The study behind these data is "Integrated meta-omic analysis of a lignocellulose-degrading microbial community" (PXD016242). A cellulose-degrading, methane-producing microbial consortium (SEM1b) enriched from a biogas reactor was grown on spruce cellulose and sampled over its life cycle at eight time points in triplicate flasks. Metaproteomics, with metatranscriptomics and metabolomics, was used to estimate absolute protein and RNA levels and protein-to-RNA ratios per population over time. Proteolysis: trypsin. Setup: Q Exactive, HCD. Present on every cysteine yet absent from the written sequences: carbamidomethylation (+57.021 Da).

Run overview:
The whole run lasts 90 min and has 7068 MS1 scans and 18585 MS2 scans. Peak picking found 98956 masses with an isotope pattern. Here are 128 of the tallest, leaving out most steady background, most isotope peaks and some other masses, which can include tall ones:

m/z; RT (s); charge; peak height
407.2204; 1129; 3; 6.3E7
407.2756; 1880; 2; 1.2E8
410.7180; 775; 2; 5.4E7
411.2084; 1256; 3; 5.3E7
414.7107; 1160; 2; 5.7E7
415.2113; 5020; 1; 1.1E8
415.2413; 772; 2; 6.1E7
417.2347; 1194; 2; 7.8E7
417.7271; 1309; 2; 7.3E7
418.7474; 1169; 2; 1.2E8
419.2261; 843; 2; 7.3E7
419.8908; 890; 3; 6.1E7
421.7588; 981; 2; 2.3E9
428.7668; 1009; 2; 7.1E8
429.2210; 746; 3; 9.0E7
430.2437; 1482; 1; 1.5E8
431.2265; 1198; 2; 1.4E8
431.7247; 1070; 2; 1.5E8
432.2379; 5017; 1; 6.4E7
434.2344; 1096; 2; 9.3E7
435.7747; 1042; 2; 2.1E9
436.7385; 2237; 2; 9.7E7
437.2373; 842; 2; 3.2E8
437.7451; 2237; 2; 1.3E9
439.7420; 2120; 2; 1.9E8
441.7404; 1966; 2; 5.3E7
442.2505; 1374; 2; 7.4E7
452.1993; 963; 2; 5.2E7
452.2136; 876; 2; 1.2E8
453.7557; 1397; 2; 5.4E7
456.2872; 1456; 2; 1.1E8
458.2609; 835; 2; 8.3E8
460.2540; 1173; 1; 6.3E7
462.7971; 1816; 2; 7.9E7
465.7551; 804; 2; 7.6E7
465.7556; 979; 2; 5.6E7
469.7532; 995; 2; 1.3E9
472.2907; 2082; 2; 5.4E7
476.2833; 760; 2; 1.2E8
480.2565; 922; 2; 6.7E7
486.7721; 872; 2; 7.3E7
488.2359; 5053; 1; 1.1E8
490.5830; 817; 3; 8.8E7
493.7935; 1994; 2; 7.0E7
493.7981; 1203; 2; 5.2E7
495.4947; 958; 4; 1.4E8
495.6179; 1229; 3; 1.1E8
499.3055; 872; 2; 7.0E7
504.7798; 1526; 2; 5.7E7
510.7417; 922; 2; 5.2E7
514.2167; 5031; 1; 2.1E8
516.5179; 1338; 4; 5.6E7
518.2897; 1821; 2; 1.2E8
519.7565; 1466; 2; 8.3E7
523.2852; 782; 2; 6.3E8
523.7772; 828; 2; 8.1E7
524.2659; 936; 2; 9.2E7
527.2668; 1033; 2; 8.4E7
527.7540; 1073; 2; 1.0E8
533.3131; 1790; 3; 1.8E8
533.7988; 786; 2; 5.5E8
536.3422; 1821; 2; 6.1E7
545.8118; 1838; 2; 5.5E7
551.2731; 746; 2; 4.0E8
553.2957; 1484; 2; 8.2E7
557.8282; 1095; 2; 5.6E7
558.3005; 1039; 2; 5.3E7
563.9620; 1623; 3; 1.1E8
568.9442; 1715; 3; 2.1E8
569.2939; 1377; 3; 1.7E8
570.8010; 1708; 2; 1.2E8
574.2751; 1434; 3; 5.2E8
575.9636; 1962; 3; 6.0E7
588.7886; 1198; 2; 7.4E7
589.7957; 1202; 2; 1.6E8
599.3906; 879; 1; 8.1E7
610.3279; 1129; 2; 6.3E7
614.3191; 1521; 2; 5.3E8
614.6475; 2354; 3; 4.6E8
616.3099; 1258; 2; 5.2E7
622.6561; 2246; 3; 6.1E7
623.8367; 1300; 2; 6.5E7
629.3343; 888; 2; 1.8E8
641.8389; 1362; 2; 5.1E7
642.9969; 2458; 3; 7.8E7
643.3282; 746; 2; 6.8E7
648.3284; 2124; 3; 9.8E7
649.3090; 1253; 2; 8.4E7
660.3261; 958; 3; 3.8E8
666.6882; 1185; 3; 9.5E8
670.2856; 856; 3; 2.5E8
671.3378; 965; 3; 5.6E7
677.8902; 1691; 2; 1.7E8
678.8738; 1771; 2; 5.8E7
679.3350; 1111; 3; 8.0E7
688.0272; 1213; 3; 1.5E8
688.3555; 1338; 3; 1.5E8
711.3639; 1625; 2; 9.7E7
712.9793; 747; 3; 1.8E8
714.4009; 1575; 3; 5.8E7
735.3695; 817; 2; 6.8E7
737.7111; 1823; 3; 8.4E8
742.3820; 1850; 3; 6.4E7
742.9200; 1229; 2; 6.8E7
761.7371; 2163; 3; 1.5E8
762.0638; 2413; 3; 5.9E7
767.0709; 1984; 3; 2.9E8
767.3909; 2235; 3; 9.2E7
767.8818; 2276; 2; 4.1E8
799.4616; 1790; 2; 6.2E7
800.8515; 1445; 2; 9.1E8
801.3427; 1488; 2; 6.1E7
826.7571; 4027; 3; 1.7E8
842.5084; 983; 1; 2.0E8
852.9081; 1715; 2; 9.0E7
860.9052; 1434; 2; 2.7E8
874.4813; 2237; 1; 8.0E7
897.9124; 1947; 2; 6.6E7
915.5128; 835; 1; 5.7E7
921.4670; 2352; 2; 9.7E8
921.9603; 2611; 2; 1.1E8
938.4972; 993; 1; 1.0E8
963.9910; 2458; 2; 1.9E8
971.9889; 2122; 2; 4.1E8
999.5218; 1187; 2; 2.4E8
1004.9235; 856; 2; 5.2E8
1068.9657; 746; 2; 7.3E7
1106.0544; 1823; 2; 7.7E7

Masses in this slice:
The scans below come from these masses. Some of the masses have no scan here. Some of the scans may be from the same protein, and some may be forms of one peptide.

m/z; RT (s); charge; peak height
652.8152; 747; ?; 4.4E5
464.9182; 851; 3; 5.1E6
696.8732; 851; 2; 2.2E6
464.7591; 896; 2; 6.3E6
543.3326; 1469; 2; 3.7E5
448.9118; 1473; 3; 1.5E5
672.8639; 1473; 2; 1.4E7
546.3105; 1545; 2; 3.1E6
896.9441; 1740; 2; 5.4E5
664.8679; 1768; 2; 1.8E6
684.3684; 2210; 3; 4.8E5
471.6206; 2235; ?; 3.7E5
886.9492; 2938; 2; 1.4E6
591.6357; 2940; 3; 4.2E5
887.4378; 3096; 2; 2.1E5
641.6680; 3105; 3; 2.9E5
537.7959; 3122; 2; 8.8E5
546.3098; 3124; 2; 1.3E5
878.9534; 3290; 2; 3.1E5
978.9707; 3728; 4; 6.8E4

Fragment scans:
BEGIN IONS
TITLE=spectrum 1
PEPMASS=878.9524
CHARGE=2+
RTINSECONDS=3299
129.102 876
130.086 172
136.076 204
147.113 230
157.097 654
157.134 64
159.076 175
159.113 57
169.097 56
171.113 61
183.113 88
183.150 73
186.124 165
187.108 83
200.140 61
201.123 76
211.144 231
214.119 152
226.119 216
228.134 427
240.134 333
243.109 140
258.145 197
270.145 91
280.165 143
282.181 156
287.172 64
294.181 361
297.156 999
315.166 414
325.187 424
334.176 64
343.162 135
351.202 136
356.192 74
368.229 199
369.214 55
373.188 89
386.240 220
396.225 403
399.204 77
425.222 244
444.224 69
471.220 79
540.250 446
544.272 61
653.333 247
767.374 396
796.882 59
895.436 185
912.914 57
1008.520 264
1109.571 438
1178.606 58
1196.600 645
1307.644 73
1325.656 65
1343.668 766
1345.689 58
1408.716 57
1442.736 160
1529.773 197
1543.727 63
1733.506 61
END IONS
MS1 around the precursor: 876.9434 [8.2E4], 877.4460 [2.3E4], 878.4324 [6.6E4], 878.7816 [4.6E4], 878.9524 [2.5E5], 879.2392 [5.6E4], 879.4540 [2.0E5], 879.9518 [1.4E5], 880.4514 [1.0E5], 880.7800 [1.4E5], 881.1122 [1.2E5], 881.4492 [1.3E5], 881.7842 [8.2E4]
Top hit: GVASVFSTLQNIDMFK 99%
Fragment assignments: {"297.16": "b4-H2O", "129.10": "a2", "1343.67": "y11", "157.10": "b2", "1196.60": "y10", "540.25": "y4", "1109.57": "y9", "228.13": "b3", "315.17": "b4", "396.23": "b5-H2O", "767.37": "y6", "294.18": "y2", "240.13": "int. VAS-H2O", "1008.52": "y8", "653.33": "y5", "425.22": "y3", "147.11": "y1", "258.15": "int. VAS", "1529.77": "y13", "895.44": "y7", "159.08": "int. AS", "130.09": "y1-NH3", "1442.74": "y12", "243.11": "int. QN", "343.16": "int. NID", "187.11": "int. SV", "471.22": "int. QNID", "356.19": "int. LQN", "1325.66": "y11-H2O", "287.17": "a4", "334.18": "int. SVF", "171.11": "int. VA", "200.14": "a3", "159.11": "int. SV-CO", "169.10": "int. SV-H2O"}

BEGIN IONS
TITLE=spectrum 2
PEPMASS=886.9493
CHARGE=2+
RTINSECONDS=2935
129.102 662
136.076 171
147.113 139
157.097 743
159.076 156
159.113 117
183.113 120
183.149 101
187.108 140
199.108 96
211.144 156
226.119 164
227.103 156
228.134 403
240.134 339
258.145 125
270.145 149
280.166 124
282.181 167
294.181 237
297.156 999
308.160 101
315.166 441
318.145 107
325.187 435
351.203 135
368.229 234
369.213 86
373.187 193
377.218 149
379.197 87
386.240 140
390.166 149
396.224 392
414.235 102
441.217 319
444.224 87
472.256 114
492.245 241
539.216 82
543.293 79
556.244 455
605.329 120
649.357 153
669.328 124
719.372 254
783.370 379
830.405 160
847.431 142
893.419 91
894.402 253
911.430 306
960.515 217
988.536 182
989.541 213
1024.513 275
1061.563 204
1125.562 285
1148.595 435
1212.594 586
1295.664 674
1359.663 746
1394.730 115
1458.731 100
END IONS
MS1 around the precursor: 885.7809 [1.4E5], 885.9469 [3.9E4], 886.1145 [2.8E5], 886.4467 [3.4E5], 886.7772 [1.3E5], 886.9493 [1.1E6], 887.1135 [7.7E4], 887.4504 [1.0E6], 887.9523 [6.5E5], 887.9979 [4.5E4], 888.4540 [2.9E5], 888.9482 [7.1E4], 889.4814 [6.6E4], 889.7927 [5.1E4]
Compared with scan 1, the neutral mass is about 15.99 Da heavier. Recurring here: scan 1's b2, b3, b4, y1 and y2. Moved by the same mass: scan 1's y3 to 441.22, y4 to 556.24, y5 to 669.33, y6 to 783.37, y7 to 911.43.
Top hit: GVASVFSTLQNIDM[+15.9949]FK 99%
Fragment assignments: {"297.16": "b4-H2O", "1359.66": "y11", "157.10": "b2", "1295.66": "y11-CH4SO", "129.10": "a2", "1212.59": "y10", "556.24": "y4", "315.17": "b4", "1148.60": "y10-CH4SO", "228.13": "b3", "396.22": "b5-H2O", "783.37": "y6", "240.13": "int. VAS-H2O", "441.22": "y3", "911.43": "y7", "1125.56": "y9", "1024.51": "y8", "719.37": "y6-CH4SO", "894.40": "y7-NH3", "492.25": "y4-CH4SO", "294.18": "y2", "960.52": "y8-CH4SO", "1061.56": "y9-CH4SO", "159.08": "int. AS", "377.22": "y3-CH4SO", "847.43": "y7-CH4SO", "187.11": "int. SV", "386.24": "a5", "147.11": "y1", "258.15": "int. VAS", "669.33": "y5", "605.33": "y5-CH4SO", "159.11": "int. SV-CO", "1394.73": "y12-CH4SO", "414.24": "b5", "1458.73": "y12", "893.42": "y7-H2O", "539.22": "y4-NH3", "543.29": "b6-H2O"}

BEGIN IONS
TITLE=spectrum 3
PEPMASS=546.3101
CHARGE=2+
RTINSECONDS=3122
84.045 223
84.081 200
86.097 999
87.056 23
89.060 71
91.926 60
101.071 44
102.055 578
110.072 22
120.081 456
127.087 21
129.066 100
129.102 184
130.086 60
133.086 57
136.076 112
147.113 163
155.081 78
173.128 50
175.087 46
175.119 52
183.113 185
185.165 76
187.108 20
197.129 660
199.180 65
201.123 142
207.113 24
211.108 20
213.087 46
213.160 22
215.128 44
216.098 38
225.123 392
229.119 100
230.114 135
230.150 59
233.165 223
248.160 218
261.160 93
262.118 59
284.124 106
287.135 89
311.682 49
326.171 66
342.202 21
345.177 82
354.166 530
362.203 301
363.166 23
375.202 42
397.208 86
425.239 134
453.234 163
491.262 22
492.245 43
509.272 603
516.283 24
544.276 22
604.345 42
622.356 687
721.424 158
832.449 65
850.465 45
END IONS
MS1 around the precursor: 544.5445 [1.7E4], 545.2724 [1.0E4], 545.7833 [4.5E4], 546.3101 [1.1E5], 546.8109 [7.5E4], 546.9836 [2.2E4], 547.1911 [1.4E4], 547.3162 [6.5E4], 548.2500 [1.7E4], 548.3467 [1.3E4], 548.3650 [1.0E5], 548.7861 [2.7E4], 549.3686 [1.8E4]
Top hit: QIEVLFNTK 99%
Fragment assignments: {"86.10": "L/I immonium", "622.36": "y5", "509.27": "y4", "102.06": "E immonium", "354.17": "b3-NH3", "120.08": "F immonium", "225.12": "b2-NH3", "362.20": "y3", "84.05": "E-H2O immonium", "233.17": "int. LF-CO", "248.16": "y2", "84.08": "K-NH3 immonium", "129.10": "y1-H2O", "453.23": "b4-NH3", "147.11": "y1", "721.42": "y6", "201.12": "int. EV-CO", "229.12": "int. EV", "261.16": "int. LF", "345.18": "y3-NH3", "185.17": "int. VL-CO", "832.45": "y7-H2O", "130.09": "y1-NH3", "230.15": "y2-H2O", "262.12": "int. FN", "311.68": "y5²⁺", "850.47": "y7", "101.07": "a1", "492.25": "y4-NH3", "604.35": "y5-H2O", "375.20": "int. LFN", "216.10": "int. NT", "363.17": "int. FNT", "87.06": "N immonium", "213.16": "int. VL", "491.26": "y4-H2O", "342.20": "int. IEV", "211.11": "int. EV-H2O"}

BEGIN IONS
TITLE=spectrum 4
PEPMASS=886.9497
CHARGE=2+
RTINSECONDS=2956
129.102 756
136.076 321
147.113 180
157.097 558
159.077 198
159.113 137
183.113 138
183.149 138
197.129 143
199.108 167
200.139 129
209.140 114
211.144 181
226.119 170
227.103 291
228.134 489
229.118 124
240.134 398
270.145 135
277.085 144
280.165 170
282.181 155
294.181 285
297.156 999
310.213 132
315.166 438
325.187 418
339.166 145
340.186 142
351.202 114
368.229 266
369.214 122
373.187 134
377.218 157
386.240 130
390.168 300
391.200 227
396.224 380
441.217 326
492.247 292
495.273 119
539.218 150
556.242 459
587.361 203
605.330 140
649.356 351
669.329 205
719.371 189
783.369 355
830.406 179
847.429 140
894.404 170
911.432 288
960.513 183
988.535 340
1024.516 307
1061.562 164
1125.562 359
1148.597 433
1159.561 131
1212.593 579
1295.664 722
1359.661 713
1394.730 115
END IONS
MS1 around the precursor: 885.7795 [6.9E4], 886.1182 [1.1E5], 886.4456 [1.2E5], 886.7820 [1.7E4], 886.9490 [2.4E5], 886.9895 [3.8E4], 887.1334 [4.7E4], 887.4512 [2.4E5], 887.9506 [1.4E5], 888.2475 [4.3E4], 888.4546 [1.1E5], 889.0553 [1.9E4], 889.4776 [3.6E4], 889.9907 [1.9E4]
The same precursor as scan 2 and at about the same time. Recurring here: that scan's y4, y5, y6, y7, y8, y9, y10 and y11.
Top hit: GVASVFSTLQNIDM[+15.9949]FK 99%
Fragment assignments: {"297.16": "b4-H2O", "129.10": "a2", "1295.66": "y11-CH4SO", "1359.66": "y11", "1212.59": "y10", "157.10": "b2", "228.13": "b3", "556.24": "y4", "315.17": "b4", "1148.60": "y10-CH4SO", "396.22": "b5-H2O", "1125.56": "y9", "783.37": "y6", "441.22": "y3", "1024.52": "y8", "492.25": "y4-CH4SO", "911.43": "y7", "294.18": "y2", "669.33": "y5", "159.08": "int. AS", "719.37": "y6-CH4SO", "960.51": "y8-CH4SO", "147.11": "y1", "894.40": "y7-NH3", "1061.56": "y9-CH4SO", "377.22": "y3-CH4SO", "539.22": "y4-NH3", "847.43": "y7-CH4SO", "605.33": "y5-CH4SO", "200.14": "a3", "229.12": "int. ID", "1394.73": "y12-CH4SO"}

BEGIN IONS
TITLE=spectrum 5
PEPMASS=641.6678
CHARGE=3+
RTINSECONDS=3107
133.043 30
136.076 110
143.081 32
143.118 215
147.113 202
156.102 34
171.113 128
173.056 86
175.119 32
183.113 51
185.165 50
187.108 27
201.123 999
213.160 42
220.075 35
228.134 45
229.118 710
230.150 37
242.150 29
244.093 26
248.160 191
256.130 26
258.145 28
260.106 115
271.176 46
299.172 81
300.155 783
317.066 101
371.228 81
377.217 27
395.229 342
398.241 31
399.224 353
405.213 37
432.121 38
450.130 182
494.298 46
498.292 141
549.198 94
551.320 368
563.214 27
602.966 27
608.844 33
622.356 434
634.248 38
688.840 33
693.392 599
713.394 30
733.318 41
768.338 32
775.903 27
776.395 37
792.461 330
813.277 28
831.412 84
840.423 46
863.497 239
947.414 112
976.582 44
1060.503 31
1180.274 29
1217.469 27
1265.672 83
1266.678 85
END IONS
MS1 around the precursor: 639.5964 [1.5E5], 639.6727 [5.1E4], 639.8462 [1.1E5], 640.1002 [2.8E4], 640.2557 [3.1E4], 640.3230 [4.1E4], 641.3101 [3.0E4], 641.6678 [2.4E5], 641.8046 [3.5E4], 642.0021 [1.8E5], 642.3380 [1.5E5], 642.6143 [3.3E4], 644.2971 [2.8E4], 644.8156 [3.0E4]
Top hit: DIAVVCSSDLAVAAGVFTK 99%
Fragment assignments: {"201.12": "a2", "300.16": "b3", "229.12": "b2", "693.39": "y7", "622.36": "y6", "551.32": "y5", "399.22": "b4", "395.23": "y3", "792.46": "y8", "863.50": "y9", "143.12": "int. AV-CO", "147.11": "y1", "248.16": "y2", "450.13": "int. CSSD", "498.29": "b5", "171.11": "int. AV", "260.11": "int. VC", "947.41": "b9", "1266.68": "y13 13C", "1265.67": "y13", "299.17": "int. VAAG", "371.23": "a4", "494.30": "y4", "228.13": "int. AGV", "976.58": "y10", "230.15": "y2-H2O", "405.21": "int. GVFT", "143.08": "int. AA", "1060.50": "b10", "133.04": "C(cam) immonium", "242.15": "int. AVA", "377.22": "y3-H2O"}

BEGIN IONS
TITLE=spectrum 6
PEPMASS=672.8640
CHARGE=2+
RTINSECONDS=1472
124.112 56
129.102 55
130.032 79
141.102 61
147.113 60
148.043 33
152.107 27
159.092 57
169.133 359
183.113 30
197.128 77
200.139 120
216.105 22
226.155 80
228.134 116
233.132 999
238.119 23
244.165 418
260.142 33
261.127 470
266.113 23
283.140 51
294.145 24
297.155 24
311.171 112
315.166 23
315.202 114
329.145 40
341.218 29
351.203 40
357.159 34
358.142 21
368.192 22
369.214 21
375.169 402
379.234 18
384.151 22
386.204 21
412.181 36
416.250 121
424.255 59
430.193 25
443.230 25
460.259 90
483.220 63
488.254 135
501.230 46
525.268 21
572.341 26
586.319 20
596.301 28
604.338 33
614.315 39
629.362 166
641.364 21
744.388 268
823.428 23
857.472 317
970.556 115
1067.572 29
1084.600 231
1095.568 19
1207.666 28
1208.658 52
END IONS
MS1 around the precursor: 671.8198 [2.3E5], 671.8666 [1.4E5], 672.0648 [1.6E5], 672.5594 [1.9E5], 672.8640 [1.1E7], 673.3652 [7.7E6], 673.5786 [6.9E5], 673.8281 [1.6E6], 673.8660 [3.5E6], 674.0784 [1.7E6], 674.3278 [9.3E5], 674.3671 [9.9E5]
Top hit: M[+15.9949]INIIDGGVTAPK 99%
Fragment assignments: {"233.13": "a2", "261.13": "b2", "244.17": "y2", "375.17": "b3", "857.47": "y9", "744.39": "y8", "1084.60": "y11", "629.36": "y7", "488.25": "b4", "416.25": "y4", "200.14": "int. IN-CO", "228.13": "int. IN", "970.56": "y10", "315.20": "y3", "311.17": "b3-CH4SO", "460.26": "a4", "226.16": "y2-H2O", "197.13": "b2-CH4SO", "147.11": "y1", "424.26": "b4-CH4SO", "129.10": "y1-H2O", "329.15": "int. DGGV", "357.16": "b3-H2O", "341.22": "int. INI", "1067.57": "y11-NH3", "572.34": "y6", "315.17": "int. GGVT", "358.14": "b3-NH3", "369.21": "int. VTAP"}

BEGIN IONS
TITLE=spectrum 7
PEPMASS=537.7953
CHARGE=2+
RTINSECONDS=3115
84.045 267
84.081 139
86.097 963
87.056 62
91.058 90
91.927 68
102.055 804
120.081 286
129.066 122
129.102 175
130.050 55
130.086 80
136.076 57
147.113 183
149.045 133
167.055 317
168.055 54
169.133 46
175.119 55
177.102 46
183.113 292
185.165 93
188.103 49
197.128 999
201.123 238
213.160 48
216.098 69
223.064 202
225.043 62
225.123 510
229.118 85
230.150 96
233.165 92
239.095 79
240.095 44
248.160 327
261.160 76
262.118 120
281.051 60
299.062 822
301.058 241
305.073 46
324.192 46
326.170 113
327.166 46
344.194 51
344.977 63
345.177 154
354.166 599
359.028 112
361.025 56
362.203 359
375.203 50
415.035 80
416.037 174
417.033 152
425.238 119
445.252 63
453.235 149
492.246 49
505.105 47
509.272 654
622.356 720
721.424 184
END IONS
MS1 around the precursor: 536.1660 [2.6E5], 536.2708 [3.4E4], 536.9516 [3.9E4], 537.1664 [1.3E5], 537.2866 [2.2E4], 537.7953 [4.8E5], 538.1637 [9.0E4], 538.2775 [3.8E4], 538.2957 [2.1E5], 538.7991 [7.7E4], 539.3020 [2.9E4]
Compared with scan 3, the neutral mass is about 17.03 Da lighter. Recurring here: scan 3's y1, y2, y3, y4, y5 and y6.
Top hit: [-17.0265]-QIEVLFNTK 99%
Fragment assignments: {"197.13": "a2", "86.10": "L/I immonium", "102.06": "E immonium", "622.36": "y5", "509.27": "y4", "354.17": "b3", "225.12": "b2", "362.20": "y3", "248.16": "y2", "120.08": "F immonium", "84.05": "a1", "201.12": "int. EV-CO", "721.42": "y6", "147.11": "y1", "129.10": "y1-H2O", "345.18": "y3-NH3", "453.24": "b4", "84.08": "K-NH3 immonium", "262.12": "int. FN", "425.24": "a4", "326.17": "a3", "230.15": "y2-H2O", "185.17": "int. VL-CO", "233.17": "int. LF-CO", "229.12": "int. EV", "130.09": "y1-NH3", "261.16": "int. LF", "216.10": "int. NT", "87.06": "N immonium", "344.19": "y3-H2O", "375.20": "int. LFN", "492.25": "y4-NH3", "188.10": "int. NT-CO", "213.16": "int. VL"}

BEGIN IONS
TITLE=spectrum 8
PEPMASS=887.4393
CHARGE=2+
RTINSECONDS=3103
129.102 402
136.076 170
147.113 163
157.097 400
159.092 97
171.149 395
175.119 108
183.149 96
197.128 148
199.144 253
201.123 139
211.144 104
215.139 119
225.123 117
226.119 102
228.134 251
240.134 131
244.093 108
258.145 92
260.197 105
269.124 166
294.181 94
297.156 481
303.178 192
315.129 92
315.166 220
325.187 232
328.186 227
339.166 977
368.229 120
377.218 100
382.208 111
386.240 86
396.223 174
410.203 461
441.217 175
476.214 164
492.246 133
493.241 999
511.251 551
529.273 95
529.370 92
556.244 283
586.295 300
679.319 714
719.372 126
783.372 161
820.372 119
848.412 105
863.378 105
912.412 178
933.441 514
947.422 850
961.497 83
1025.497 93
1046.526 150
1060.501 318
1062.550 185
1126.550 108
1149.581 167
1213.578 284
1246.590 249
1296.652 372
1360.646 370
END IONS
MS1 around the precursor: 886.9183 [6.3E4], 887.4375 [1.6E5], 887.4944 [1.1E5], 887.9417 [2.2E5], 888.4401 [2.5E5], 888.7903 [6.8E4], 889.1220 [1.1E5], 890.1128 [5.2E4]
Compared with scan 4, this peptide measures about 0.98 Da heavier. Shared peaks include that scan's b2, b3, b4, y1, y2, y3, y4 and y6. Moved by the same mass: scan 4's y7 to 912.41, y8 to 1025.50, y9 to 1126.55, y10 to 1213.58, y11 to 1360.65.
Top hit: GVASVFSTLQ[+0.9840]NIDM[+15.9949]FK 98%
Fragment assignments: {"297.16": "b4-H2O", "129.10": "a2", "157.10": "b2", "1296.65": "y11-CH4SO", "1360.65": "y11", "1213.58": "y10", "556.24": "y4", "228.13": "b3", "315.17": "b4", "1062.55": "y9-CH4SO", "912.41": "y7", "441.22": "y3", "396.22": "b5-H2O", "1149.58": "y10-CH4SO", "147.11": "y1", "783.37": "y6", "492.25": "y4-CH4SO", "240.13": "int. VAS-H2O", "719.37": "y6-CH4SO", "1126.55": "y9", "848.41": "y7-CH4SO", "377.22": "y3-CH4SO", "294.18": "y2", "1025.50": "y8", "258.15": "int. VAS", "961.50": "y8-CH4SO"}

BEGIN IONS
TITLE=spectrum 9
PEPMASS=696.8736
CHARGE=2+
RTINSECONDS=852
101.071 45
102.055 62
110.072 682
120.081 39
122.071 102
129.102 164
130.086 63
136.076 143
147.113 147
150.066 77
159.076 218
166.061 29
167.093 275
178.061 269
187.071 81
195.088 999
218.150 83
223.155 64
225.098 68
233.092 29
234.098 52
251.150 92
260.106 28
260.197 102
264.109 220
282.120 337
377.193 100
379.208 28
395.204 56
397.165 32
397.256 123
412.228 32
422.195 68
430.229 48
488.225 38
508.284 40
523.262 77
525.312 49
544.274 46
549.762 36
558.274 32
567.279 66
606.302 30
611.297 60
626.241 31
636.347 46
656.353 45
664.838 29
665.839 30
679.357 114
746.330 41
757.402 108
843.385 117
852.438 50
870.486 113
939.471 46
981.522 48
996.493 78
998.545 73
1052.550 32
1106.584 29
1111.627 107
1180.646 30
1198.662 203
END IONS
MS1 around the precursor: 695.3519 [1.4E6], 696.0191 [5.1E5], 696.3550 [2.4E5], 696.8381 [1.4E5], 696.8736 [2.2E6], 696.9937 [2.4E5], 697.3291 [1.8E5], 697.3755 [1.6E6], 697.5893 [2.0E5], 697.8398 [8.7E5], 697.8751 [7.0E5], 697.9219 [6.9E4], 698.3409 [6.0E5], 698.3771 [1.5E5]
Top hit: GHSLQLTMQHIK 99%
Fragment assignments: {"195.09": "b2", "110.07": "H immonium", "282.12": "b3", "167.09": "a2", "264.11": "b3-H2O", "1198.66": "y10", "129.10": "y1-H2O", "147.11": "y1", "397.26": "y3", "870.49": "y7", "757.40": "y6", "1111.63": "y9", "260.20": "y2", "377.19": "b4-H2O", "251.15": "int. HI", "996.49": "b9", "523.26": "b5", "998.55": "y8", "225.10": "int. HS", "567.28": "b10²⁺", "223.16": "int. HI-CO", "130.09": "y1-NH3", "395.20": "b4", "525.31": "y4", "981.52": "y8-NH3", "636.35": "b6", "656.35": "y5", "101.07": "Q immonium", "508.28": "y4-NH3", "558.27": "b10-H2O²⁺", "397.17": "int. MQH", "1180.65": "y10-H2O", "260.11": "int. MQ", "379.21": "y6²⁺"}

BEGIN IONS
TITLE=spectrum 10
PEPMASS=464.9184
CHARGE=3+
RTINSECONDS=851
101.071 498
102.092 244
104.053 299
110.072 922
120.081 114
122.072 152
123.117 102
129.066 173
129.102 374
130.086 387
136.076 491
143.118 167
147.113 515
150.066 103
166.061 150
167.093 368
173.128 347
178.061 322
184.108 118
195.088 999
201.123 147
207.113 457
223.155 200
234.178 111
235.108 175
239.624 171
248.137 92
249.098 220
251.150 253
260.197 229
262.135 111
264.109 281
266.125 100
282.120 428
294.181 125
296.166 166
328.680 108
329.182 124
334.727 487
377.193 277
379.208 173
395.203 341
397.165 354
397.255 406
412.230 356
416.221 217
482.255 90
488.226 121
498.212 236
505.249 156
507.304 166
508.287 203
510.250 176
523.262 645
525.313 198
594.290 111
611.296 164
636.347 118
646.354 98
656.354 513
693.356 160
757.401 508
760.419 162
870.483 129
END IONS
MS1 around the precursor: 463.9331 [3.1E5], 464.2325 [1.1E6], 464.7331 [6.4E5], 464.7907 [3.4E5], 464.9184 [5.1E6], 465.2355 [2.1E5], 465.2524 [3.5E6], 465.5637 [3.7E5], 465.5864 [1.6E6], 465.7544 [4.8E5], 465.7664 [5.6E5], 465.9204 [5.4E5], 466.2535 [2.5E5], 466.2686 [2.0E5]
The same neutral mass as scan 9, at another charge and at about the same time. Recurring here: scan 9's y1, y2, y3, y4, y5, y6, y6²⁺ and y7.
Top hit: GHSLQLTMQHIK 99%
Fragment assignments: {"195.09": "b2", "110.07": "H immonium", "523.26": "b5", "147.11": "y1", "656.35": "y5", "757.40": "y6", "101.07": "Q immonium", "282.12": "b3", "397.26": "y3", "130.09": "y1-NH3", "129.10": "y1-H2O", "167.09": "a2", "397.17": "int. MQH", "173.13": "int. SL-CO", "395.20": "b4", "104.05": "M immonium", "264.11": "b3-H2O", "377.19": "b4-H2O", "251.15": "int. HI", "498.21": "int. TMQH", "260.20": "y2", "508.29": "y4-NH3", "223.16": "int. HI-CO", "525.31": "y4", "510.25": "int. MQHI", "379.21": "y6²⁺", "507.30": "y4-H2O", "505.25": "b5-H2O", "201.12": "int. SL", "870.48": "y7", "329.18": "int. SLQ", "636.35": "b6", "262.14": "b5²⁺", "328.68": "y5²⁺", "266.13": "int. QH"}

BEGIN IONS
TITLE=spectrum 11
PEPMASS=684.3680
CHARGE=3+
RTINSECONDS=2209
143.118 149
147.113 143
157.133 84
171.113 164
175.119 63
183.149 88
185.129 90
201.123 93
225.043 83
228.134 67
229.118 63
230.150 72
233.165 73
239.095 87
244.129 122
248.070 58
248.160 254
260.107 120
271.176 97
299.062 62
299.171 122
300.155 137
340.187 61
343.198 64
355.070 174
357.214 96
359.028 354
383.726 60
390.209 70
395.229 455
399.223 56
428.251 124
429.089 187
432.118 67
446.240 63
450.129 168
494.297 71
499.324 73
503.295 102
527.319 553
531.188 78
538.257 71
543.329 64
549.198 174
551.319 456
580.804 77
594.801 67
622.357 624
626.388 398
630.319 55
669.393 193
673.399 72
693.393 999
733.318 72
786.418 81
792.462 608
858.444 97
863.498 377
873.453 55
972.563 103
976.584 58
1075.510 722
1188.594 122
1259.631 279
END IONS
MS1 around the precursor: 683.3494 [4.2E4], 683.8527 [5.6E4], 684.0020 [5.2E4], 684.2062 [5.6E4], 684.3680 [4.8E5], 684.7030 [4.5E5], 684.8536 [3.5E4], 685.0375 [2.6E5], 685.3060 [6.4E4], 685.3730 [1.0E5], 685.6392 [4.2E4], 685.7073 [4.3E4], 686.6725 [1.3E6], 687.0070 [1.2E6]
Compared with scan 5, the neutral mass is about 128.10 Da heavier. Shared peaks include that scan's y3, y4, y5, y6, y7, y8, y9 and y10. Shifted by that mass: that scan's b2 to 357.21 (b3 here), b3 to 428.25 (b4 here), b4 to 527.32 (b5 here), b5 to 626.39 (b6 here), b9 to 1075.51 (b10 here).
Top hit: KDIAVVCSSDLAVAAGVFTK 99%
Fragment assignments: {"693.39": "y7", "1075.51": "b10", "622.36": "y6", "792.46": "y8", "527.32": "b5", "551.32": "y5", "395.23": "y3", "626.39": "b6", "863.50": "y9", "1259.63": "b12", "248.16": "y2", "450.13": "int. CSSD", "171.11": "int. AV", "143.12": "int. AV-CO", "147.11": "y1", "300.16": "int. DIA", "428.25": "b4", "1188.59": "b11", "299.17": "int. VAAG", "244.13": "b2", "260.11": "int. VC", "357.21": "b3", "201.12": "int. DI-CO", "185.13": "int. IA", "157.13": "int. IA-CO", "786.42": "b7", "499.32": "a5", "230.15": "y2-H2O", "538.26": "b10²⁺", "494.30": "y4", "594.80": "b11²⁺", "228.13": "int. AGV", "229.12": "int. DI", "340.19": "b3-NH3", "976.58": "y10", "248.07": "int. CS", "399.22": "int. DIAV", "873.45": "b8", "630.32": "b12²⁺"}

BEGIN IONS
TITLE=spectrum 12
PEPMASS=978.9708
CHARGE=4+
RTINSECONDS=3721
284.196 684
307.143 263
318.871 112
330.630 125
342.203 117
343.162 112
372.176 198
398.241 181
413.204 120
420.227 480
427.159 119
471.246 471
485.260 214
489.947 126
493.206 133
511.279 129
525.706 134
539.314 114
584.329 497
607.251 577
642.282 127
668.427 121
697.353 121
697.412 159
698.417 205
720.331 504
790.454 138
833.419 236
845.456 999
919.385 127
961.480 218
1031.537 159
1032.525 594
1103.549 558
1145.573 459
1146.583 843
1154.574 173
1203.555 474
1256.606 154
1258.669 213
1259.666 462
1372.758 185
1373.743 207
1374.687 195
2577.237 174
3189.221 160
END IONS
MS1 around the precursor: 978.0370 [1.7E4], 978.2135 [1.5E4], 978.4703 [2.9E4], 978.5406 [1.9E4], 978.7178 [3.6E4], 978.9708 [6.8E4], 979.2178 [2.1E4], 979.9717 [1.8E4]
Top hit: ALVINSGNANACLGEQGYKDAEEMASLAAQLLNCDAK picked at isotope +3 60% or ALVIN[+0.9840]SGNANACLGEQGYKDAEEMASLAAQLLNCDAK picked at isotope +2 10% or ALVINSGNAN[+0.9840]ACLGEQGYKDAEEMASLAAQLLNCDAK picked at isotope +2 10% or ALVINSGN[+0.9840]ANACLGEQGYKDAEEMASLAAQLLNCDAK picked at isotope +2 10%
Fragment assignments under the best match: {"284.20": "b3", "1032.53": "y9", "607.25": "y5", "1103.55": "y10", "720.33": "y6", "833.42": "y7", "961.48": "y8", "1374.69": "y13", "493.21": "y4"}

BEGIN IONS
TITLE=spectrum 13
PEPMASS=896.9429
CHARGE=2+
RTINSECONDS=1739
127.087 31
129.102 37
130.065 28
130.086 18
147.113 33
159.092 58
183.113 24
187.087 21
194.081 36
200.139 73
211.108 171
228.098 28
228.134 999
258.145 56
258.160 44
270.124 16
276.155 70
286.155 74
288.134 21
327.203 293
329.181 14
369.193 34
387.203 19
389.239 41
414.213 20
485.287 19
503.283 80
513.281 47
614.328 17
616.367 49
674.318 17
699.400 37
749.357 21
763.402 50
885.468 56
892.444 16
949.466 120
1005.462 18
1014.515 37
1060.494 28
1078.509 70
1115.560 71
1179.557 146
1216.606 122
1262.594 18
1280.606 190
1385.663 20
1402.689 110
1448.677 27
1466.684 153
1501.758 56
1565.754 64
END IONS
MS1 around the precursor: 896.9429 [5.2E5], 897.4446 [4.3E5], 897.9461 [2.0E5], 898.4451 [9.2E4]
Top hit: VQVWTTEGEM[+15.9949]LNIEK 99%
Fragment assignments: {"228.13": "b2", "327.20": "b3", "1280.61": "y11", "211.11": "b2-NH3", "1466.68": "y12", "1179.56": "y10", "1216.61": "y11-CH4SO", "949.47": "y8", "1402.69": "y12-CH4SO", "503.28": "y4", "286.16": "int. VW", "200.14": "a2", "1115.56": "y10-CH4SO", "276.16": "y2", "1078.51": "y9", "1565.75": "y13", "159.09": "W immonium", "885.47": "y8-CH4SO", "258.15": "y2-H2O", "1501.76": "y13-CH4SO", "763.40": "y6", "616.37": "y5", "513.28": "b4", "258.16": "int. VW-CO", "389.24": "y3", "129.10": "y1-H2O", "699.40": "y6-CH4SO", "1014.52": "y9-CH4SO", "369.19": "int. VWT-H2O", "147.11": "y1", "1060.49": "y9-H2O", "1448.68": "y12-H2O", "288.13": "int. WT", "414.21": "int. QVW", "485.29": "a4", "387.20": "int. VWT", "130.09": "y1-NH3", "1262.59": "y11-H2O", "614.33": "b5", "270.12": "int. WT-H2O", "892.44": "y7"}

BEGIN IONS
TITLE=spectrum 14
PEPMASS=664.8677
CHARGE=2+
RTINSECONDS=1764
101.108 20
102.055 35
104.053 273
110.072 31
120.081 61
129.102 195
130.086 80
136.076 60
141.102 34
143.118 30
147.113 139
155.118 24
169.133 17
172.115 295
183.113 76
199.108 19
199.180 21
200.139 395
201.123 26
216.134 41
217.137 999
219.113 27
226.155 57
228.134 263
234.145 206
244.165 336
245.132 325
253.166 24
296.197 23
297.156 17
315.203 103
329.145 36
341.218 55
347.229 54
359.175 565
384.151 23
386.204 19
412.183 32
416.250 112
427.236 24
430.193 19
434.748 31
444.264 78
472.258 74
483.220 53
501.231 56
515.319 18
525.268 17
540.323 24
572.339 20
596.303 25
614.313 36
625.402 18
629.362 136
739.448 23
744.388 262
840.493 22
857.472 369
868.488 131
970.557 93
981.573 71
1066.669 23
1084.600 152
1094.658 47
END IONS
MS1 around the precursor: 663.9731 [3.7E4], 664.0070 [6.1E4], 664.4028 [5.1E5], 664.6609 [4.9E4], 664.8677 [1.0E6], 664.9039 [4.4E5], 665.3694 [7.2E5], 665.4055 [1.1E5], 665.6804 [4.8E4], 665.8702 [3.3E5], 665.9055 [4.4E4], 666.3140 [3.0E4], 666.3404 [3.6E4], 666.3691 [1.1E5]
Compared with scan 6, this peptide measures about 15.99 Da lighter. Recurring here: that scan's y3, y4, y6, y7, y8, y9, y10 and y11. Moved by the same mass: scan 6's b2 to 245.13, b3 to 359.18, b4 to 472.26.
Top hit: MINIIDGGVTAPK 99%
Fragment assignments: {"217.14": "a2", "359.18": "b3", "200.14": "int. IN-CO", "857.47": "y9", "244.17": "y2", "245.13": "b2", "104.05": "M immonium", "228.13": "int. IN", "744.39": "y8", "129.10": "y1-H2O", "1084.60": "y11", "147.11": "y1", "629.36": "y7", "416.25": "y4", "315.20": "y3", "970.56": "y10", "130.09": "y1-NH3", "444.26": "a4", "183.11": "int. VT-H2O", "472.26": "b4", "226.16": "y2-H2O", "341.22": "int. INI", "329.15": "int. DGGV", "201.12": "int. VT", "101.11": "K immonium", "572.34": "y6", "515.32": "y5"}

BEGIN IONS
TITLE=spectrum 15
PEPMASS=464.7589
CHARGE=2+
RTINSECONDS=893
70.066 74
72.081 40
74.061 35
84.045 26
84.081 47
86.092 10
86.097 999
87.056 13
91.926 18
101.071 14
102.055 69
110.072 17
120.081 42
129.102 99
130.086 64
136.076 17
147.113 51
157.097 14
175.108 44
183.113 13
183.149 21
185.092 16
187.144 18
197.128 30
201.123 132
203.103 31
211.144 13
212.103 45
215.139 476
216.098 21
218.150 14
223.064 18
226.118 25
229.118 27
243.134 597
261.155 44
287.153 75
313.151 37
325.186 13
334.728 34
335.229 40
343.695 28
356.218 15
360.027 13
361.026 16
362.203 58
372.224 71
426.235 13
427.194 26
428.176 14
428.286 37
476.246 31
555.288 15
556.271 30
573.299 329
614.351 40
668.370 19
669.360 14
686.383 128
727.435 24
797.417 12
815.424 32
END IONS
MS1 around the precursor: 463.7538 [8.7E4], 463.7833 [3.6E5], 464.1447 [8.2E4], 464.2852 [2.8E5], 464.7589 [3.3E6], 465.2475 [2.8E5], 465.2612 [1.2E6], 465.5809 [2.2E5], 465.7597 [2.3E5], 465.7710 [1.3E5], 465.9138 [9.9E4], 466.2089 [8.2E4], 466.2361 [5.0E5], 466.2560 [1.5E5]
Top hit: LELPNTNK 99%
Fragment assignments: {"86.10": "L/I immonium", "243.13": "b2", "215.14": "a2", "573.30": "y5", "686.38": "y6", "129.10": "y1-H2O", "287.15": "y5²⁺", "70.07": "P immonium", "102.06": "E immonium", "130.09": "y1-NH3", "362.20": "y3", "147.11": "y1", "84.08": "K-NH3 immonium", "212.10": "int. PN", "261.16": "y2", "313.15": "int. PNT", "74.06": "T immonium", "815.42": "y7", "476.25": "y4", "556.27": "y5-NH3", "343.70": "y6²⁺", "427.19": "int. PNTN", "84.05": "E-H2O immonium", "183.15": "int. LP-CO", "216.10": "int. NT", "356.22": "b3", "555.29": "y5-H2O", "669.36": "y6-NH3", "211.14": "int. LP", "325.19": "int. LPN", "87.06": "N immonium", "426.24": "int. LPNT", "797.42": "y7-H2O"}

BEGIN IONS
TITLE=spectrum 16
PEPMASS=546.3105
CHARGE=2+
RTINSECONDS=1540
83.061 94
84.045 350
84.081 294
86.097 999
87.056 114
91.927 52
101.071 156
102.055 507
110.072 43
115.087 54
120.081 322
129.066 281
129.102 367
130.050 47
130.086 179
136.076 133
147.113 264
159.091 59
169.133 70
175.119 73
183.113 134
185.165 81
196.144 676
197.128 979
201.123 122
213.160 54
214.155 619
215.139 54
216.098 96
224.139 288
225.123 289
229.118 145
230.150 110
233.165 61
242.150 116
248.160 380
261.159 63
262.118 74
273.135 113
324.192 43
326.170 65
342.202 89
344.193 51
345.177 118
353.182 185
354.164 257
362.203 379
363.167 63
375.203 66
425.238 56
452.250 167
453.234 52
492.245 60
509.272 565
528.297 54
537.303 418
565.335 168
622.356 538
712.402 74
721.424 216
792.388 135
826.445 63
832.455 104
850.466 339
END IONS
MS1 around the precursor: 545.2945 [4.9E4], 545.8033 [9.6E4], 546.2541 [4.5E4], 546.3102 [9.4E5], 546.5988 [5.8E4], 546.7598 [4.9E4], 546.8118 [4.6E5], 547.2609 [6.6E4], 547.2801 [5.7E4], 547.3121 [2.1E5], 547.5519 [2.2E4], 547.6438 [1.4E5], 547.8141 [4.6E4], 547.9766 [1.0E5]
Same precursor as scan 3, but 26 min earlier. The peaks in common include scan 3's y1, y2, y3, y4, y5, y6 and y7.
Top hit: QIEVLFNTK 99%
Fragment assignments: {"86.10": "L/I immonium", "214.16": "a2", "509.27": "y4", "622.36": "y5", "102.06": "E immonium", "537.30": "prec-H2O²⁺", "248.16": "y2", "362.20": "y3", "129.10": "y1-H2O", "84.05": "E-H2O immonium", "850.47": "y7", "120.08": "F immonium", "84.08": "K-NH3 immonium", "225.12": "b2-NH3", "224.14": "b2-H2O", "147.11": "y1", "354.16": "b3-NH3", "721.42": "y6", "353.18": "b3-H2O", "130.09": "y1-NH3", "565.34": "b5-H2O", "452.25": "b4-H2O", "101.07": "a1", "229.12": "int. EV", "201.12": "int. EV-CO", "345.18": "y3-NH3", "242.15": "b2", "87.06": "N immonium", "230.15": "y2-H2O", "832.46": "y7-H2O", "216.10": "int. NT", "342.20": "int. IEV", "185.17": "int. VL-CO", "262.12": "int. FN", "712.40": "b6-H2O", "375.20": "int. LFN", "261.16": "int. LF", "826.45": "b7-H2O", "363.17": "int. FNT", "233.17": "int. LF-CO", "492.25": "y4-NH3", "213.16": "int. VL", "453.23": "b4-NH3", "344.19": "y3-H2O", "324.19": "int. IEV-H2O"}

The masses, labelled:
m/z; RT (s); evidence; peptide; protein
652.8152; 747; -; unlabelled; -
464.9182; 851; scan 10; GHSLQLTMQHIK; argJ
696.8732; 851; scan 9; GHSLQLTMQHIK; argJ
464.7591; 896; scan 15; LELPNTNK; Uncharacterized protein (A3DJD8)
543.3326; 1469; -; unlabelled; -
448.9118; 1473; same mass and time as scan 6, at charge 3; M[+15.9949]INIIDGGVTAPK; argJ
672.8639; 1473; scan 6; M[+15.9949]INIIDGGVTAPK; argJ
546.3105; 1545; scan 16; QIEVLFNTK; Uncharacterized protein (A3DJD8)
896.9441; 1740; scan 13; VQVWTTEGEM[+15.9949]LNIEK; Uncharacterized protein (A3DJD8)
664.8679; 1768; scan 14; MINIIDGGVTAPK; argJ
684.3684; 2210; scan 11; KDIAVVCSSDLAVAAGVFTK; argJ
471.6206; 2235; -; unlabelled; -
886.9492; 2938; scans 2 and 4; GVASVFSTLQNIDM[+15.9949]FK; Uncharacterized protein (A3DJD8)
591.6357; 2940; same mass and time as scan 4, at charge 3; GVASVFSTLQNIDM[+15.9949]FK; Uncharacterized protein (A3DJD8)
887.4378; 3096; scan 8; GVASVFSTLQ[+0.9840]NIDM[+15.9949]FK; Uncharacterized protein (A3DJD8)
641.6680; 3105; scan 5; DIAVVCSSDLAVAAGVFTK; argJ
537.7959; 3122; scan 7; [-17.0265]-QIEVLFNTK; Uncharacterized protein (A3DJD8)
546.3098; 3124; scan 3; QIEVLFNTK; Uncharacterized protein (A3DJD8)
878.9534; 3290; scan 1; GVASVFSTLQNIDMFK; Uncharacterized protein (A3DJD8)
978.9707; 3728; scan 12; ALVINSGNANACLGEQGYKDAEEMASLAAQLLNCDAK picked at isotope +3 (uncertain); argJ

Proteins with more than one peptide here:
- Scans 1, 2, 3, 4, 7, 8, 13, 15 and 16: 4 peptides of Uncharacterized protein (Cthe_2869, A3DJD8, Acetivibrio thermocellus). These scans cover residues 4-28 and 32-54 of its 97 residues.
- Scans 5, 6, 9, 10, 11, 12 and 14: 5 peptides of Arginine biosynthesis bifunctional protein ArgJ (argJ, A3DBJ3, Acetivibrio thermocellus). These scans cover residues 1-13, 30-49, 54-65 and 71-107 of its 401 residues.